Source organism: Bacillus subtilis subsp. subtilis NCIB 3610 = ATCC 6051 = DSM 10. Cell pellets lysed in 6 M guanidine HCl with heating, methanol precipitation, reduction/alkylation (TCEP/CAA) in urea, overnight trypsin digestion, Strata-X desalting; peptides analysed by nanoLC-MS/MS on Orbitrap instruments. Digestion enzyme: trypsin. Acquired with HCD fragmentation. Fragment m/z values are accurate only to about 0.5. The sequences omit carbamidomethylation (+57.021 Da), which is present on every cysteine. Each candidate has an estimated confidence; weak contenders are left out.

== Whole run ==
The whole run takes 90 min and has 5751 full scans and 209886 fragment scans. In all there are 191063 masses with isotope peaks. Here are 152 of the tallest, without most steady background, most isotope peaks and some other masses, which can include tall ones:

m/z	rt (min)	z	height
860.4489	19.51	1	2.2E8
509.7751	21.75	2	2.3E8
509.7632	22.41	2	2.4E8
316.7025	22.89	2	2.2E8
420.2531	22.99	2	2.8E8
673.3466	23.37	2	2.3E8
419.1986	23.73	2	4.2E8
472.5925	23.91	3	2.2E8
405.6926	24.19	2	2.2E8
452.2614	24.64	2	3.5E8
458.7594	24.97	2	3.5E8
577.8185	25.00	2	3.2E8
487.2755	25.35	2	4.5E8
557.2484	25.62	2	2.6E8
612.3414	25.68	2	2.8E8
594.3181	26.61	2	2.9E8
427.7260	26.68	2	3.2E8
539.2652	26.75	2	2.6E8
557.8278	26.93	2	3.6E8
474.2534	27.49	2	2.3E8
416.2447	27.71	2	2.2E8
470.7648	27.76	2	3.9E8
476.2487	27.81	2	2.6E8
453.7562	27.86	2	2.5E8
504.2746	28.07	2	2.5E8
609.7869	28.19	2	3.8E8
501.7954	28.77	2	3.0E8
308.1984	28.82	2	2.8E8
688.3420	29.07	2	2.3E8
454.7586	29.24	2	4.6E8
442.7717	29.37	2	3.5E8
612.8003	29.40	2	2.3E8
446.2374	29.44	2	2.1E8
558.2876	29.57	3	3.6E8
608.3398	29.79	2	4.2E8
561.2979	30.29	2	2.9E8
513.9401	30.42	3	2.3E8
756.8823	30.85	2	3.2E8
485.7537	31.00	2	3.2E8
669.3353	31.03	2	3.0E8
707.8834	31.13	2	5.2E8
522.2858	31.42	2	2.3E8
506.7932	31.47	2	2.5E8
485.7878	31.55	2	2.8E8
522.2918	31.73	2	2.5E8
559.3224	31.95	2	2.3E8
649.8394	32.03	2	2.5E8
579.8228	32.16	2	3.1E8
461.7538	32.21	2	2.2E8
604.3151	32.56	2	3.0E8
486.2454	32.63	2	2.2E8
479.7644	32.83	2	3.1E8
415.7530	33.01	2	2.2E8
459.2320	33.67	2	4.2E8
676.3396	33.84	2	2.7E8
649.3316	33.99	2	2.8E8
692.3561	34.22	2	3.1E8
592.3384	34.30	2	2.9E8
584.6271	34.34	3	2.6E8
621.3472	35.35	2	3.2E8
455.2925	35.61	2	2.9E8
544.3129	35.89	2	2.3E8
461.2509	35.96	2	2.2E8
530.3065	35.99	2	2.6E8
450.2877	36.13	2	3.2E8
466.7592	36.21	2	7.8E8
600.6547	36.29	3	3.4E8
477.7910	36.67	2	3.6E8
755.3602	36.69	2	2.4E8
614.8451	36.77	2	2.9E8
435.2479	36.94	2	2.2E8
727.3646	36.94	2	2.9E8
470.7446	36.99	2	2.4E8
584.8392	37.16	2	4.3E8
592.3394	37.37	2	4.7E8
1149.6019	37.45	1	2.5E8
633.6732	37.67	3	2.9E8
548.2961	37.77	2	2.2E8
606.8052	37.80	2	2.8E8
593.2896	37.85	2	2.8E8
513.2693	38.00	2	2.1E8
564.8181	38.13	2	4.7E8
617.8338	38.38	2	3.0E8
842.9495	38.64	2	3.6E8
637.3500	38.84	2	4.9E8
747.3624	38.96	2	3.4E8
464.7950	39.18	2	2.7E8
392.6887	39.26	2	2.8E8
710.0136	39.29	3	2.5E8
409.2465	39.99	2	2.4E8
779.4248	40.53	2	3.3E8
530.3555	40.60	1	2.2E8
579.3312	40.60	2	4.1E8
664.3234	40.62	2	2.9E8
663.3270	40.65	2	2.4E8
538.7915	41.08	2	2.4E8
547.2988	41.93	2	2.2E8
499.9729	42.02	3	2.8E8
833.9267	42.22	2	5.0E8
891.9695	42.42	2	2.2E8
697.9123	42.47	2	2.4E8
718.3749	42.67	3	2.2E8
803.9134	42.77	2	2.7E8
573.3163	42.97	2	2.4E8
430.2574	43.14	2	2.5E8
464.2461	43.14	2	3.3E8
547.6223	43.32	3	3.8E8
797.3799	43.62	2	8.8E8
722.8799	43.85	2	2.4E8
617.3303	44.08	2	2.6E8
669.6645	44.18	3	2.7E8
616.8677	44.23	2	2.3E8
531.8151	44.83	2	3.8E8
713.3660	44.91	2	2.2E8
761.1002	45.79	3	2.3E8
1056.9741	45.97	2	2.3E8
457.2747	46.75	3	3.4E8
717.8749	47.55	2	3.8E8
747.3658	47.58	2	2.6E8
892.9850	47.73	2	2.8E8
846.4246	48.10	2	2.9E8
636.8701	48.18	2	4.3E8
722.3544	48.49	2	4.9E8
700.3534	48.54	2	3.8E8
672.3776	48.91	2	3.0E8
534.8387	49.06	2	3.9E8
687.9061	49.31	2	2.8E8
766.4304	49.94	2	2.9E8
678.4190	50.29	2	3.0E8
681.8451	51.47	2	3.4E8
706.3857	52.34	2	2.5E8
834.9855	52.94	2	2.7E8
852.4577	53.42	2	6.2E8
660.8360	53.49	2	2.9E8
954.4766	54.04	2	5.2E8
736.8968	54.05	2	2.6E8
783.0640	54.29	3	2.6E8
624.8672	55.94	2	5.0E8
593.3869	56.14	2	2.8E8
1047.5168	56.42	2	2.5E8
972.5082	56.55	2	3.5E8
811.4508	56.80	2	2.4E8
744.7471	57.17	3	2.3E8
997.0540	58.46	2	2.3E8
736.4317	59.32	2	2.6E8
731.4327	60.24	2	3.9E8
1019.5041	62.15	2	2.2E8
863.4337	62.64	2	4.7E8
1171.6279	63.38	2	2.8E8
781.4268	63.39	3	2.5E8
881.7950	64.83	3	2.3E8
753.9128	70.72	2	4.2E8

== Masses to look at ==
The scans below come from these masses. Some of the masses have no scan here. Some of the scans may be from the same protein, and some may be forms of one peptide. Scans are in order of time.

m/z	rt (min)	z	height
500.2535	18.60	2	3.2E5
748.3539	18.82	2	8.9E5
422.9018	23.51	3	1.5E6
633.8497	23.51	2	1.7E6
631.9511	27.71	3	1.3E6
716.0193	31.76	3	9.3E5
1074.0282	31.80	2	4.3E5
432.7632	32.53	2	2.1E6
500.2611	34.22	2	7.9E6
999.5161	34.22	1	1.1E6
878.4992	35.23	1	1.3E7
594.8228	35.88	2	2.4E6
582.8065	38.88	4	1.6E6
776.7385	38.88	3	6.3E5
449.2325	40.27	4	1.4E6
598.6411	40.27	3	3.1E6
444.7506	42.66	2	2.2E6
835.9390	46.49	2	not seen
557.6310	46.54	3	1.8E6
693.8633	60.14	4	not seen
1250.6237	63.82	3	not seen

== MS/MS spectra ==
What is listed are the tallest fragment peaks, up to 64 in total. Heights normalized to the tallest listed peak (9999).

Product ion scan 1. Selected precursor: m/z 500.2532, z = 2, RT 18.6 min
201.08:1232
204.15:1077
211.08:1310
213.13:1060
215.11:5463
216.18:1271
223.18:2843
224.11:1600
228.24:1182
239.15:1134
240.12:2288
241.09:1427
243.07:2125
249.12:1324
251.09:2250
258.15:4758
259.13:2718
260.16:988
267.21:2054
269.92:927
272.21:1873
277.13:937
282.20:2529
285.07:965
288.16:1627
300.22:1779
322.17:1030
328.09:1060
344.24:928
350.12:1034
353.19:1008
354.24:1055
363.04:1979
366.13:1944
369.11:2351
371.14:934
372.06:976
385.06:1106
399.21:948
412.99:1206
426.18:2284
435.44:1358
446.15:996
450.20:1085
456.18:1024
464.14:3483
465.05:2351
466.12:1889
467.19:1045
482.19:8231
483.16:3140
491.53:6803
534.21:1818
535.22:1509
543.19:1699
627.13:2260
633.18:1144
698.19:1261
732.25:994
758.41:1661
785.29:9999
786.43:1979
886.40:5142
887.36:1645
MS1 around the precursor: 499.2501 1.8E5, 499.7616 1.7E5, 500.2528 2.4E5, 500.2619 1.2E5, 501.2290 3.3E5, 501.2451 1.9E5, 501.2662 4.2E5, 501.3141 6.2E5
Fragment assignments: 363.04 y3, 464.14 y4, 627.13 y5, 698.19 y6, 785.29 y7, 886.40 y8, 215.11 b2, 491.53 parent-18(2+), 786.43 y7+i, 887.36 y8+i
Sequence: ITSAYTSEK
Posterior probability: 0.99

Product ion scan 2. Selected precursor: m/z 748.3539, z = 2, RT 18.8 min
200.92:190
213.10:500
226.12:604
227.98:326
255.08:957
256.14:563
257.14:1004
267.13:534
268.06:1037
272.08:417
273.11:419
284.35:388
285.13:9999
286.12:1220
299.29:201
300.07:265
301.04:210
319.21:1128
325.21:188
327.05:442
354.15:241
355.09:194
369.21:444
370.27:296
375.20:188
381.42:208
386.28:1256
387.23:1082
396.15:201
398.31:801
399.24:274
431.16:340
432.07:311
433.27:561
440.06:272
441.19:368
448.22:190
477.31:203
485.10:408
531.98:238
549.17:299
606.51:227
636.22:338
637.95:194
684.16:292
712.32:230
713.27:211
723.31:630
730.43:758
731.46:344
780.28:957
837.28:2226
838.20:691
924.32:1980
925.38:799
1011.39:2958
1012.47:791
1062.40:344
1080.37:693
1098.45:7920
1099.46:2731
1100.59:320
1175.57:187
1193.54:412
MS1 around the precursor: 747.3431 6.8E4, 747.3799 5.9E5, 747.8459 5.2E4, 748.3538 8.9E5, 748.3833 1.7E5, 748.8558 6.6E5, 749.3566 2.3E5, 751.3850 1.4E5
Fragment assignments: 319.21 y3, 448.22 y4, 549.17 y5, 636.22 y6, 723.31 y7, 780.28 y8, 837.28 y9, 924.32 y10, 1011.39 y11, 1098.45 y12, 285.13 b3, 398.31 b4, 485.10 b5, 431.16 y4-17, 1080.37 y12-18, 1193.54 y13-18, 267.13 b3-18, 268.06 b3-17, 257.14 a3, 399.24 b4+i, 838.20 y9+i, 925.38 y10+i, 1012.47 y11+i, 1099.46 y12+i
Sequence: NAVISSSGGSSTEGSR
Posterior probability: 0.99

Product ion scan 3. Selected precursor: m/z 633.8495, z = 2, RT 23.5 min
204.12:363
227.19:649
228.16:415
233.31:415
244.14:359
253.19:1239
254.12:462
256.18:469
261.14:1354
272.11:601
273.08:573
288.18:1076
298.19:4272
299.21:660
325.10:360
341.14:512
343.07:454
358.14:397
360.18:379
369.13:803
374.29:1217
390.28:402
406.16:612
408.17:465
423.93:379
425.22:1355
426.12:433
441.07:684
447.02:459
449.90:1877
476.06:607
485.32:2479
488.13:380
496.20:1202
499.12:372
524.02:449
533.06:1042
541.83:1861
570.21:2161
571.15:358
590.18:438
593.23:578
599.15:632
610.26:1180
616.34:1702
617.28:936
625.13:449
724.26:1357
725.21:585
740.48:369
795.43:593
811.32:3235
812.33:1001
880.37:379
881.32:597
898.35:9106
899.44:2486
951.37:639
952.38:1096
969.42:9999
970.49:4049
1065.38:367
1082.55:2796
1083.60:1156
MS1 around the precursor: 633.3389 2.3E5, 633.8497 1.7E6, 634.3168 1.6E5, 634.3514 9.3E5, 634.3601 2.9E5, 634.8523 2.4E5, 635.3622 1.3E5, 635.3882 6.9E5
Fragment assignments: 288.18 y2, 425.22 y3, 496.20 y4, 610.26 y5, 724.26 y6, 811.32 y7, 406.16 y7(2+), 898.35 y8, 449.90 y8(2+), 969.42 y9, 485.32 y9(2+), 1082.55 y10, 541.83 y10(2+), 298.19 b3, 369.13 b4, 408.17 y3-17, 593.23 y5-17, 880.37 y8-18, 881.32 y8-17, 952.38 y9-17, 1065.38 y10-17, 341.14 a4, 426.12 y3+i, 725.21 y6+i, 812.33 y7+i, 899.44 y8+i, 970.49 y9+i, 1083.60 y10+i
Sequence: ALIASSNNAHIR
Posterior probability: 0.99

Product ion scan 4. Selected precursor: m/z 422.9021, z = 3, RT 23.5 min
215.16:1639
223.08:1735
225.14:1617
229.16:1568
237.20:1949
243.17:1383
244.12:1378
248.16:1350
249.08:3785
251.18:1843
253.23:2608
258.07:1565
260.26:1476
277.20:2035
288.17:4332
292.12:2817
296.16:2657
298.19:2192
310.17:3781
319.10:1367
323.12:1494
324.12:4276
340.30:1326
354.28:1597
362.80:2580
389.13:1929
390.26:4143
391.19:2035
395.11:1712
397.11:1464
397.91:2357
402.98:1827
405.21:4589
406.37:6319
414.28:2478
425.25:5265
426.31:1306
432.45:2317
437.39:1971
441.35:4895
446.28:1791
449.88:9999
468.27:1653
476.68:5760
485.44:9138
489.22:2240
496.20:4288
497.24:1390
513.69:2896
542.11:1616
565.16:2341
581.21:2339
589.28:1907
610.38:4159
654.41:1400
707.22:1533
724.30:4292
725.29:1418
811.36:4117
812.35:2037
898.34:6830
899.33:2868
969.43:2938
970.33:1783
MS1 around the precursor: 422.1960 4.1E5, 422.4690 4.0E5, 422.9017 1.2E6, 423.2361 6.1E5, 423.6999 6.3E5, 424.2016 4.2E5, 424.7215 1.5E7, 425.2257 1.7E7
The same neutral mass as scan 3, in a different charge state and at about the same time. The peaks in common include scan 3's y5, y6, y7, y7(2+), y8, y8(2+), y9 and y9(2+).
Fragment assignments: 288.17 y2, 425.25 y3, 496.20 y4, 610.38 y5, 724.30 y6, 362.80 y6(2+), 811.36 y7, 406.37 y7(2+), 898.34 y8, 449.88 y8(2+), 969.43 y9, 485.44 y9(2+), 324.12 y9(3+), 298.19 b3, 426.31 y3+i, 497.24 y4+i, 725.29 y6+i, 812.35 y7+i, 899.33 y8+i, 970.33 y9+i
Sequence: ALIASSNNAHIR
Posterior probability: 0.99

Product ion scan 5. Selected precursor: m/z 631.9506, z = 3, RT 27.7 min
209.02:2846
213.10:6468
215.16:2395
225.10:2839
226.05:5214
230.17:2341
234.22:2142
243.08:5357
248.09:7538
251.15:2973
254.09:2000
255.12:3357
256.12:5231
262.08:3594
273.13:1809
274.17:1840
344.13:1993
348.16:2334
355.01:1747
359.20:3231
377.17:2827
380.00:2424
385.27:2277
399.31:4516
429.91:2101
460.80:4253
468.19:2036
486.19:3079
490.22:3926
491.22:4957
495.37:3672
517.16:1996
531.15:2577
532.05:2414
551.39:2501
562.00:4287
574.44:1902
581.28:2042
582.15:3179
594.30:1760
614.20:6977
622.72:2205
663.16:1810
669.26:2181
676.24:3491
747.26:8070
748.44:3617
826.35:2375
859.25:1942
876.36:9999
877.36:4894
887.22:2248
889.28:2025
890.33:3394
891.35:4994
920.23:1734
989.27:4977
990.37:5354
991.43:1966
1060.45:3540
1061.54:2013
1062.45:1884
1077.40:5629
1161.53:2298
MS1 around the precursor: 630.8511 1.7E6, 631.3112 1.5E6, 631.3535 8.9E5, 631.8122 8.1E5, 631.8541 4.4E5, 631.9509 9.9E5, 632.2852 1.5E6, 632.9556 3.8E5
Fragment assignments: 262.08 y2, 399.31 y3, 676.24 y5, 747.26 y6, 876.36 y7, 989.27 y8, 495.37 y8(2+), 1060.45 y9, 531.15 y9(2+), 1161.53 y10, 581.28 y10(2+), 826.35 y14(2+), 551.39 y14(3+), 243.08 b2, 574.44 b10(2+), 225.10 b2-18, 226.05 b2-17, 877.36 y7+i, 1061.54 y9+i
Sequence: QNPDYDTALEANYHSR
Posterior probability: 0.99

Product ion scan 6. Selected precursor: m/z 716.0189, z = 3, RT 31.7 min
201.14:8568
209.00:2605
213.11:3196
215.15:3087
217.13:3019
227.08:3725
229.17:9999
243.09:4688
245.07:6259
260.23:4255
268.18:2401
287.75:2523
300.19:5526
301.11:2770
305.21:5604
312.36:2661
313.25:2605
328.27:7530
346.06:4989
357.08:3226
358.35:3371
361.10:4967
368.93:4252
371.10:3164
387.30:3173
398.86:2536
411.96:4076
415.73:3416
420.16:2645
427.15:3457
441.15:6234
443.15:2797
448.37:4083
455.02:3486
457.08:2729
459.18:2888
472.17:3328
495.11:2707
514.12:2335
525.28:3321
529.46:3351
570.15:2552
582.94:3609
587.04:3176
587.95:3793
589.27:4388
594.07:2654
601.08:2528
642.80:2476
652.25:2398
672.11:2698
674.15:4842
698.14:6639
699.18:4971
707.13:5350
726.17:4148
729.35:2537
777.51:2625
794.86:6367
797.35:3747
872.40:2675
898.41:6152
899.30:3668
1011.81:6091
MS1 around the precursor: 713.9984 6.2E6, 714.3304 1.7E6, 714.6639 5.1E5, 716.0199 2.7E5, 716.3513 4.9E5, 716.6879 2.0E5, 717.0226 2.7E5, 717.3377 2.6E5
Fragment assignments: 305.21 y3, 589.27 y6, 726.17 y7, 797.35 y8, 898.41 y9, 587.95 y11(2+), 674.15 y13(2+), 794.86 y15(2+), 229.17 b2, 459.18 b4, 672.11 b6, 457.08 y5-18, 201.14 a2, 899.30 y9+i
Sequence: IDETVNQGDYLTAHNGIGTK
Posterior probability: 0.99

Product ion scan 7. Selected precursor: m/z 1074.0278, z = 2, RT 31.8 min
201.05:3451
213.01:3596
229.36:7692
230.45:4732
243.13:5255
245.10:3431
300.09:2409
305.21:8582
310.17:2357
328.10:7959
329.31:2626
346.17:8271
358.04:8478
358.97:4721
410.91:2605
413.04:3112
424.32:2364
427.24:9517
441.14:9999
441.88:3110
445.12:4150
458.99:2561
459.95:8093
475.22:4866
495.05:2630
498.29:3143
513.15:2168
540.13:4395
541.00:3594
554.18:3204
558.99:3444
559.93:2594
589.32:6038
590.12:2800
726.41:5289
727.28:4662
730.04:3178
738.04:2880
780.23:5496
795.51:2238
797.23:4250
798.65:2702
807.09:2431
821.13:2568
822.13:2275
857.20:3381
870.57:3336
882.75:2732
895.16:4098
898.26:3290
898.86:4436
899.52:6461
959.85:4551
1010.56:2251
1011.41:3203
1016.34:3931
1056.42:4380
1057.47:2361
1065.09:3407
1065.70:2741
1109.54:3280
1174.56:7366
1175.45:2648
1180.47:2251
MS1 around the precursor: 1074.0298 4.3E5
Fragment assignments: 305.21 y3, 475.22 y5, 589.32 y6, 726.41 y7, 797.23 y8, 898.26 y9, 1011.41 y10, 1174.56 y11, 738.04 y14(2+), 895.16 y17(2+), 358.04 b3, 458.99 b4, 857.20 b8, 441.14 b4-18, 201.05 a2, 1175.45 y11+i
Sequence: IDETVNQGDYLTAHNGIGTK as its M+1 isotope
Posterior probability: 0.95

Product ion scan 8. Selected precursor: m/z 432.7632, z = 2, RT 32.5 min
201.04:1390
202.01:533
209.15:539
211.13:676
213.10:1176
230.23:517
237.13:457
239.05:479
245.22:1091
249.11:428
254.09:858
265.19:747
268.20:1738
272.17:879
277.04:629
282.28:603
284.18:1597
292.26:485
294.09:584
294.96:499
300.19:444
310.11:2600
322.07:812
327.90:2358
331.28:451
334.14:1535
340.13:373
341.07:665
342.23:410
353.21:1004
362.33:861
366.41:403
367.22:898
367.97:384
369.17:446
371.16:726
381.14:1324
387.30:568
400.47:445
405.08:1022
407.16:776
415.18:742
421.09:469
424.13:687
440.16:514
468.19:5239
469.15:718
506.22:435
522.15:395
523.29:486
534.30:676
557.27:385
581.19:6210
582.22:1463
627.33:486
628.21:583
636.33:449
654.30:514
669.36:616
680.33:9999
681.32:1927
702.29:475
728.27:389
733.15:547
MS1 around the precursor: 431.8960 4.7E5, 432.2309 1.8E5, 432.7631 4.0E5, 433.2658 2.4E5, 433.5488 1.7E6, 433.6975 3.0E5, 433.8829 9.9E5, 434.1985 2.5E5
Fragment assignments: 310.11 y2, 381.14 y3, 468.19 y4, 581.19 y5, 680.33 y6, 284.18 b3, 469.15 y4+i, 582.22 y5+i, 681.32 y6+i
Sequence: ALVISAYK
Posterior probability: 0.99

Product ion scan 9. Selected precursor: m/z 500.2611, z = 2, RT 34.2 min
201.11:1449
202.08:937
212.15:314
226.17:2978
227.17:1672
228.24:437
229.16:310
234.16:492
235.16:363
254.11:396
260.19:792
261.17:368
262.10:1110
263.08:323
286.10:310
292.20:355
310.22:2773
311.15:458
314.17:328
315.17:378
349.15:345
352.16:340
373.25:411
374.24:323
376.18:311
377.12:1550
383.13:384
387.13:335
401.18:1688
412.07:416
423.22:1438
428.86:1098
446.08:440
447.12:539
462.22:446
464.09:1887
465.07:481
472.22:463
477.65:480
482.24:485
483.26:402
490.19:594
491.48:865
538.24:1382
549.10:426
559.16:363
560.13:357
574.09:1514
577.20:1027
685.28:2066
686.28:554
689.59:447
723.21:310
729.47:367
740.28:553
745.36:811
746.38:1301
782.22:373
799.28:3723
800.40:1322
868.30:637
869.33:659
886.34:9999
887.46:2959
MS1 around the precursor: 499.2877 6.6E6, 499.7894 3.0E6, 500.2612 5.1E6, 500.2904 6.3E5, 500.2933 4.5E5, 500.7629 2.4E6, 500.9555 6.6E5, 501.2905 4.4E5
Fragment assignments: 310.22 y2, 423.22 y3, 538.24 y4, 685.28 y5, 799.28 y6, 886.34 y7, 201.11 b2, 315.17 b3, 462.22 b4, 577.20 b5, 292.20 y2-18, 868.30 y7-18, 869.33 y7-17, 559.16 b5-18, 491.48 parent-18(2+), 686.28 y5+i, 800.40 y6+i, 887.46 y7+i
Sequence: ISNFDIYK
Posterior probability: 0.99

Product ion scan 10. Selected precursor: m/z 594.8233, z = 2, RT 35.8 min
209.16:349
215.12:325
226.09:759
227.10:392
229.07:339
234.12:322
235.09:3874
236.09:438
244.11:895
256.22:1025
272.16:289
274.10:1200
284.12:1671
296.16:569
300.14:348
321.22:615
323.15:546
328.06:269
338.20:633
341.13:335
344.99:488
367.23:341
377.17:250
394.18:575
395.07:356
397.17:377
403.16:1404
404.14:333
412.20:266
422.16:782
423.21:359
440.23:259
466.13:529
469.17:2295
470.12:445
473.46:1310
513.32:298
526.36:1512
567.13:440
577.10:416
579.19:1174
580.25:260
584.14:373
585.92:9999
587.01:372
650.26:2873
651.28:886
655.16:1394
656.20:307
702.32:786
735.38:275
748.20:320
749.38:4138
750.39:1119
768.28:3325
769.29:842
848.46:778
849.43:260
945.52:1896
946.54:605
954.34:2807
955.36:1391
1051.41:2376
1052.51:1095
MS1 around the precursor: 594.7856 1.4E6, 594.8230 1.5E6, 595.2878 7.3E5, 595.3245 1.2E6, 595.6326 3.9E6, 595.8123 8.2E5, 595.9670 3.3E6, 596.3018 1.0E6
Fragment assignments: 338.20 y2, 466.13 y3, 579.19 y4, 650.26 y5, 749.38 y6, 848.46 y7, 945.52 y8, 473.46 y8(2+), 244.11 b2, 341.13 b3, 440.23 b4, 226.09 b2-18, 323.15 b3-18, 422.16 b4-18, 412.20 a4, 585.92 parent-18(2+), 580.25 y4+i, 651.28 y5+i, 750.39 y6+i, 849.43 y7+i, 946.54 y8+i
Sequence: ENPVVALQYR
Posterior probability: 0.99

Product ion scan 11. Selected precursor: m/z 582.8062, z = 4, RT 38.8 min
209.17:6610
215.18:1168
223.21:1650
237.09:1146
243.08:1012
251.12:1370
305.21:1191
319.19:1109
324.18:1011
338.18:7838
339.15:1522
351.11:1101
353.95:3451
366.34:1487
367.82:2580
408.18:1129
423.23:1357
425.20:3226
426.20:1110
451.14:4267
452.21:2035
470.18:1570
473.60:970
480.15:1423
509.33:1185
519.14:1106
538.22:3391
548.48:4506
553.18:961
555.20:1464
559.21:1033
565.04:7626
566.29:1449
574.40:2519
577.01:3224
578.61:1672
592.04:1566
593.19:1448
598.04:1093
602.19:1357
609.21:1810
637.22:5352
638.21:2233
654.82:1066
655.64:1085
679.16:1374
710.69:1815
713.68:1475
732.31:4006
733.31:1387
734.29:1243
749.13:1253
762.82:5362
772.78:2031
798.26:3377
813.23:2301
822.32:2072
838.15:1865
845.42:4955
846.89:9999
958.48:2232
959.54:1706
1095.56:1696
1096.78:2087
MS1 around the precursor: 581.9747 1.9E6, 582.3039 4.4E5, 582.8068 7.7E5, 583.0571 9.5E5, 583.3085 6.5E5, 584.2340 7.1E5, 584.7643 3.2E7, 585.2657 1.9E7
Fragment assignments: 338.18 y2, 425.20 y3, 538.22 y4, 732.31 y6, 845.42 y7, 958.48 y8, 1095.56 y9, 548.48 y9(2+), 598.04 y10(2+), 654.82 y11(2+), 762.82 y13(2+), 798.26 y14(2+), 846.89 y15(2+), 209.17 b2, 451.14 b4, 637.22 b5, 319.19 b5(2+), 367.82 b6(2+), 408.18 y3-17, 423.23 a4 or y7(2+), 426.20 y3+i, 638.21 b5+i, 733.31 y6+i, 959.54 y8+i
Sequence: AHELWPASQNVHIIGHISYR
Posterior probability: 0.99

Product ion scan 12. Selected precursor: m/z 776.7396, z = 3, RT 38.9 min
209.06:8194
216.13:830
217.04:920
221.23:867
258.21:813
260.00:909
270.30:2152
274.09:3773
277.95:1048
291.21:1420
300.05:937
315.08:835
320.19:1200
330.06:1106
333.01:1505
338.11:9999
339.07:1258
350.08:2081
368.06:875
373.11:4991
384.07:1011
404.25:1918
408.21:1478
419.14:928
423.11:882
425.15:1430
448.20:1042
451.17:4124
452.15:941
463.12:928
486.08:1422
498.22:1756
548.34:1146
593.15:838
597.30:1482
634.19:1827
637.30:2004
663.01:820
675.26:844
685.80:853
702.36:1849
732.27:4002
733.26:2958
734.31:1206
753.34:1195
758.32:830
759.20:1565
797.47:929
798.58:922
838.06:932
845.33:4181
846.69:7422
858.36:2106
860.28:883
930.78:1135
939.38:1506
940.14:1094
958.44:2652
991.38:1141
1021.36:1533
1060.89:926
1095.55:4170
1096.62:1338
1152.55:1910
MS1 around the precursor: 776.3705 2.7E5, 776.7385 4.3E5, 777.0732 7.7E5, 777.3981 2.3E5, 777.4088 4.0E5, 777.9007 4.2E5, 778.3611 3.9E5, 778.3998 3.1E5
Same neutral mass as scan 11, in a different charge state and at about the same time. The peaks in common include that scan's b5, y3, y6, y7, y8, y9, y9(2+) and y15(2+).
Fragment assignments: 425.15 y3, 675.26 y5, 732.27 y6, 845.33 y7, 958.44 y8, 1095.55 y9, 548.34 y9(2+), 846.69 y15(2+), 939.38 y16(2+), 209.06 b2, 451.17 b4, 637.30 b5, 685.80 b12(2+), 338.11 y2 or b3, 753.34 y19(3+) or y13-18(2+), 452.15 b4+i, 1096.62 y9+i
Sequence: AHELWPASQNVHIIGHISYR
Posterior probability: 0.98

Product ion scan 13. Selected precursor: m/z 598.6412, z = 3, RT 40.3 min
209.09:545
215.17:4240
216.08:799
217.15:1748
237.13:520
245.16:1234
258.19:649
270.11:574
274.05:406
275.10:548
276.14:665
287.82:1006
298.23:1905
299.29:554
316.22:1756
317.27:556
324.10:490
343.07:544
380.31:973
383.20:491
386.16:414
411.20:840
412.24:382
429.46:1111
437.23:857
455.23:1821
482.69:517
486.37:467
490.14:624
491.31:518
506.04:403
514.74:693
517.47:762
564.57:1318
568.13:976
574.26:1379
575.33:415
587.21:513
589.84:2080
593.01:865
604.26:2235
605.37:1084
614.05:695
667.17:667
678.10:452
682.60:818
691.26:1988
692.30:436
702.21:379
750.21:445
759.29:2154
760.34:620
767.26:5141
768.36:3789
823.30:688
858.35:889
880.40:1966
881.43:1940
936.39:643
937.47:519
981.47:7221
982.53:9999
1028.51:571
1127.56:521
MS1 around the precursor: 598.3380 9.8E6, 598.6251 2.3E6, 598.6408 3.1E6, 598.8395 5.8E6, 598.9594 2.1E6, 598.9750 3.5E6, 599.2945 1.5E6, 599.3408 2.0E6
Fragment assignments: 274.05 y2, 437.23 y3, 574.26 y4, 287.82 y4(2+), 702.21 y5, 759.29 y6, 380.31 y6(2+), 858.35 y7, 486.37 y8(2+), 1028.51 y9, 514.74 y9(2+), 1127.56 y10, 564.57 y10(2+), 682.60 y12(2+), 455.23 y12(3+), 568.13 b4, 667.17 b5, 823.30 b7, 936.39 b8, 575.33 y4+i, 760.34 y6+i
Sequence: DEWHVVGLVGQHYVR
Posterior probability: 0.99

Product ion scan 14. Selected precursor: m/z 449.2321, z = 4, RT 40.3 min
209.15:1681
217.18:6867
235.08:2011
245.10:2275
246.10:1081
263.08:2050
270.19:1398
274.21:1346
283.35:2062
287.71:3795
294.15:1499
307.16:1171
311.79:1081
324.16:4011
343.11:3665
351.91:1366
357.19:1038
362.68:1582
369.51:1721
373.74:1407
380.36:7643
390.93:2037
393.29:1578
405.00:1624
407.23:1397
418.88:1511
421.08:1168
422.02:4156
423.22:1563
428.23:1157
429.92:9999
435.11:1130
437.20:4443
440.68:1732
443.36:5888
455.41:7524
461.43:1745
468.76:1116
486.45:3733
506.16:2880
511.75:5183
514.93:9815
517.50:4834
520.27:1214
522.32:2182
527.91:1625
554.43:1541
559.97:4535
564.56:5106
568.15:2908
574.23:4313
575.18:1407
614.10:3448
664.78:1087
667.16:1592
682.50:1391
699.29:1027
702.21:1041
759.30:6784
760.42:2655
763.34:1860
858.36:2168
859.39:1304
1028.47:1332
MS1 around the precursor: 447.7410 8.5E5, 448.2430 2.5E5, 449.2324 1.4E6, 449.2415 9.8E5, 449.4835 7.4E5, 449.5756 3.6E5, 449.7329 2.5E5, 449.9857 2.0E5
Same neutral mass as scan 13, in a different charge state and at about the same time. Shared peaks include scan 13's y6(2+), y7, y8(2+), y9, y9(2+), y10(2+), y12(2+) and y12(3+).
Fragment assignments: 274.21 y2, 437.20 y3, 574.23 y4, 287.71 y4(2+), 702.21 y5, 759.30 y6, 380.36 y6(2+), 858.36 y7, 429.92 y7(2+), 486.45 y8(2+), 1028.47 y9, 514.93 y9(2+), 564.56 y10(2+), 614.10 y11(2+), 682.50 y12(2+), 455.41 y12(3+), 517.50 y13(3+), 245.10 b2, 568.15 b4, 667.16 b5, 468.76 b8(2+), 575.18 y4+i, 760.42 y6+i, 859.39 y7+i
Sequence: DEWHVVGLVGQHYVR
Posterior probability: 0.99

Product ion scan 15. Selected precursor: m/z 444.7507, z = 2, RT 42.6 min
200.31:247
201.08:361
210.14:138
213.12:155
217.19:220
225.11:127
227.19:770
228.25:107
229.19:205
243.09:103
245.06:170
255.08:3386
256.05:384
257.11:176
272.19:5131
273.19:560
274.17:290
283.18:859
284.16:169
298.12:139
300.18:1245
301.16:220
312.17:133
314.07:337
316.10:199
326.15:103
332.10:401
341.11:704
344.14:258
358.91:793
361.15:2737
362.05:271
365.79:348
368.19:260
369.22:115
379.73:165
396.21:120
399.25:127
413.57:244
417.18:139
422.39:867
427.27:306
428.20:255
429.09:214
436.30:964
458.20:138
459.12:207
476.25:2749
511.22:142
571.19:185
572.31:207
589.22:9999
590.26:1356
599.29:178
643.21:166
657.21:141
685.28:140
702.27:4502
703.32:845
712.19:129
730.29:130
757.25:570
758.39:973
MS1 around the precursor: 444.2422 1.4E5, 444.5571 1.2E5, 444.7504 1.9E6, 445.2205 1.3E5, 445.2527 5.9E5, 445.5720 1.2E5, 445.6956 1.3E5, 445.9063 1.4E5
Fragment assignments: 274.17 y2, 361.15 y3, 476.25 y4, 589.22 y5, 702.27 y6, 300.18 b2, 344.14 y3-17, 459.12 y4-17, 572.31 y5-17, 272.19 a2, 362.05 y3+i, 590.26 y5+i, 703.32 y6+i
Sequence: WLLDSVR
Posterior probability: 0.99

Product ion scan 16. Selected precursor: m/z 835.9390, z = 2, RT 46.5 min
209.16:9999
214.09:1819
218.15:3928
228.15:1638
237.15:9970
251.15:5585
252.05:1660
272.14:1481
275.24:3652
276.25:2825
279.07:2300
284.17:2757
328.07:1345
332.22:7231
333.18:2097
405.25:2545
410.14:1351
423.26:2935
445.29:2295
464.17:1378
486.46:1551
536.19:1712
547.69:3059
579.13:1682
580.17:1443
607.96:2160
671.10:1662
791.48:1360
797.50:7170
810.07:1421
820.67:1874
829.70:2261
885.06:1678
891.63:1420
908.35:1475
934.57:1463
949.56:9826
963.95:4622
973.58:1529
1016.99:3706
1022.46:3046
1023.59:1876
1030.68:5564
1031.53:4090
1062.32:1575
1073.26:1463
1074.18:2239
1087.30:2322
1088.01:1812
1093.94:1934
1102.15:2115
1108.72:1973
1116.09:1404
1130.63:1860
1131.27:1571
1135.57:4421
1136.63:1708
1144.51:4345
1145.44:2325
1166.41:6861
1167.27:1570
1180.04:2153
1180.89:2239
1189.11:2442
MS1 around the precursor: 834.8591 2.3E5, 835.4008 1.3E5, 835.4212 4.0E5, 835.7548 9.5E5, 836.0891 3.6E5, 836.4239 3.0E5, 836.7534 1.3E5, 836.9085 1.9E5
Fragment assignments: 908.35 y8, 1022.46 y9, 1135.57 y10, 237.15 b2, 423.26 b3, 536.19 b4, 405.25 b3-18, 209.16 a2, 1023.59 y9+i, 1136.63 y10+i
Sequence: HVWLLNNFTSGNIR
Posterior probability: 0.90

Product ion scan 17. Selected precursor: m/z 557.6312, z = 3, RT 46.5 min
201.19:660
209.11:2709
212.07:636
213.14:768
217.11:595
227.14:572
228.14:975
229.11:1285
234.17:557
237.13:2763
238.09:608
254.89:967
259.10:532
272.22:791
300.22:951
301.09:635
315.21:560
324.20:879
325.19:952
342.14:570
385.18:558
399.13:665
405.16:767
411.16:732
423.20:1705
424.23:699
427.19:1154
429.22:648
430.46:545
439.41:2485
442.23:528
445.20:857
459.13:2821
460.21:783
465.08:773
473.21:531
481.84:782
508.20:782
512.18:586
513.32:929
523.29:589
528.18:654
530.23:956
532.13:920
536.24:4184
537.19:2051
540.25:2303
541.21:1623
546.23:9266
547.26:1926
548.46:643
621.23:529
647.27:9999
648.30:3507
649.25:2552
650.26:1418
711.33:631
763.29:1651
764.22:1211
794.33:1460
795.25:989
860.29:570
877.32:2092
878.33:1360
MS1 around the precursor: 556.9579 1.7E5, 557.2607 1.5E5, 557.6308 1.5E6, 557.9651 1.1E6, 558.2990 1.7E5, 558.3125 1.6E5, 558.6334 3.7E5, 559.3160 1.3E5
The same neutral mass as scan 16, in a different charge state and at about the same time. Recurring here: scan 16's b2, b3 and b4.
Fragment assignments: 459.13 y4, 546.23 y5, 647.27 y6, 324.20 y6(2+), 794.33 y7, 237.13 b2, 423.20 b3, 536.24 b4, 325.19 b5(2+), 763.29 b6, 877.32 b7, 439.41 b7(2+), 385.18 y3-17, 528.18 y5-18, 405.16 b3-18, 209.11 a2, 460.21 y4+i, 547.26 y5+i, 648.30 y6+i, 878.33 b7+i
Sequence: HVWLLNNFTSGNIR
Posterior probability: 0.99

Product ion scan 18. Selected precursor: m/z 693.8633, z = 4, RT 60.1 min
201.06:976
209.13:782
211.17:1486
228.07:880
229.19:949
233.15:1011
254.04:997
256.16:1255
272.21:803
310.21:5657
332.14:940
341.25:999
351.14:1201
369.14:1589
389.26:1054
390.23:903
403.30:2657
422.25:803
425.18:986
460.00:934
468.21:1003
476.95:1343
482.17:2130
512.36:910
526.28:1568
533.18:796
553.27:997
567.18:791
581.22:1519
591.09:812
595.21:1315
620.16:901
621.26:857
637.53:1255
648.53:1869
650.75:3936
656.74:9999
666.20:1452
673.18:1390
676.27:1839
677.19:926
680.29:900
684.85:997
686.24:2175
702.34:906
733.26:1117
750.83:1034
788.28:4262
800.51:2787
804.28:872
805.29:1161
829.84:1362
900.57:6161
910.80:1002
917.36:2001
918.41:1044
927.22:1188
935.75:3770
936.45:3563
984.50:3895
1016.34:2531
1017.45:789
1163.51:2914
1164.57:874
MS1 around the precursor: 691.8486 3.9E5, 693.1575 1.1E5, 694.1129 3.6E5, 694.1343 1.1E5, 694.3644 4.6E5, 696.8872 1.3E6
Fragment assignments: -
Sequence: no peptide assigned

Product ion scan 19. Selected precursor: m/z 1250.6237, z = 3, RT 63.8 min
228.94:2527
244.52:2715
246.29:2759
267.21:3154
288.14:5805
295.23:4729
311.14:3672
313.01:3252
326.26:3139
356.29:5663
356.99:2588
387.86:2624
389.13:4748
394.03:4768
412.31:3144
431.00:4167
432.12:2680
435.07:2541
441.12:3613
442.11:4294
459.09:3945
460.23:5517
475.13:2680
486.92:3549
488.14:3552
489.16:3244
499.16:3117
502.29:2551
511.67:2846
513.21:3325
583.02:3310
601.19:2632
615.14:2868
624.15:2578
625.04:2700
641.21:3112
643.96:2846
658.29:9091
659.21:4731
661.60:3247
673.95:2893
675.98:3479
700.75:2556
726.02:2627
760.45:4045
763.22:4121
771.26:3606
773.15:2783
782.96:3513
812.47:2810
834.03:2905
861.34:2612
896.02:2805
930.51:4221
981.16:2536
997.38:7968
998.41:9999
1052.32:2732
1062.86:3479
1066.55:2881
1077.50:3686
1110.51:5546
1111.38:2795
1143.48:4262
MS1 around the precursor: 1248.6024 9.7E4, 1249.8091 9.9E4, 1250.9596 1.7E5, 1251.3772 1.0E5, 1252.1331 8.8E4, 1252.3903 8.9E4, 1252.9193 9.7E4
Fragment assignments: 288.14 y2, 389.13 y3, 488.14 y4, 244.52 y4(2+), 601.19 y5, 997.38 y9, 1110.51 y10, 228.94 b3, 1111.38 y10+i
Sequence: GNGTFAGAISSSLGGYGEYFESSTGQLIHTGTIVTLR as its M+1 isotope
Posterior probability: 0.85

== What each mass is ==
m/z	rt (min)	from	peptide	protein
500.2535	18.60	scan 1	ITSAYTSEK	yobO
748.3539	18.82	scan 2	NAVISSSGGSSTEGSR	yobO
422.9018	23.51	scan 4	ALIASSNNAHIR	yobO
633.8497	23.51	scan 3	ALIASSNNAHIR	yobO
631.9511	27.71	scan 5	QNPDYDTALEANYHSR	yobO
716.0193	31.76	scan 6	IDETVNQGDYLTAHNGIGTK	yobO
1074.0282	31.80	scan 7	IDETVNQGDYLTAHNGIGTK as its M+1 isotope	yobO
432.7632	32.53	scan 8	ALVISAYK	yobO
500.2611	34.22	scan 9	ISNFDIYK	yobO
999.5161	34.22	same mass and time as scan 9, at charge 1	ISNFDIYK	yobO
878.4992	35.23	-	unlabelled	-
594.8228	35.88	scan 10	ENPVVALQYR	yobO
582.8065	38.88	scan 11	AHELWPASQNVHIIGHISYR	yobO
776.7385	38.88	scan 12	AHELWPASQNVHIIGHISYR	yobO
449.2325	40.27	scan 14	DEWHVVGLVGQHYVR	yobO
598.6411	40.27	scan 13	DEWHVVGLVGQHYVR	yobO
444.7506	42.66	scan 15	WLLDSVR	yobO
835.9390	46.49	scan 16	HVWLLNNFTSGNIR	yobO
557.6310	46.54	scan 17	HVWLLNNFTSGNIR	yobO
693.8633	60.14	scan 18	unlabelled	-
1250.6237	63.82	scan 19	GNGTFAGAISSSLGGYGEYFESSTGQLIHTGTIVTLR as its M+1 isotope	yobO

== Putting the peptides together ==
- Scans 1, 2, 3, 4, 5, 6, 7, 8, 9, 10, 11, 12, 13, 14, 15, 16, 17 and 19: 13 peptides of Putative phage-related protein YobO (yobO, O34433). These scans cover residues 296-309, 315-334, 383-390, 409-418, 453-460, 560-587, 618-661, 724-739, 743-777 and 788-796 of its 806 residues.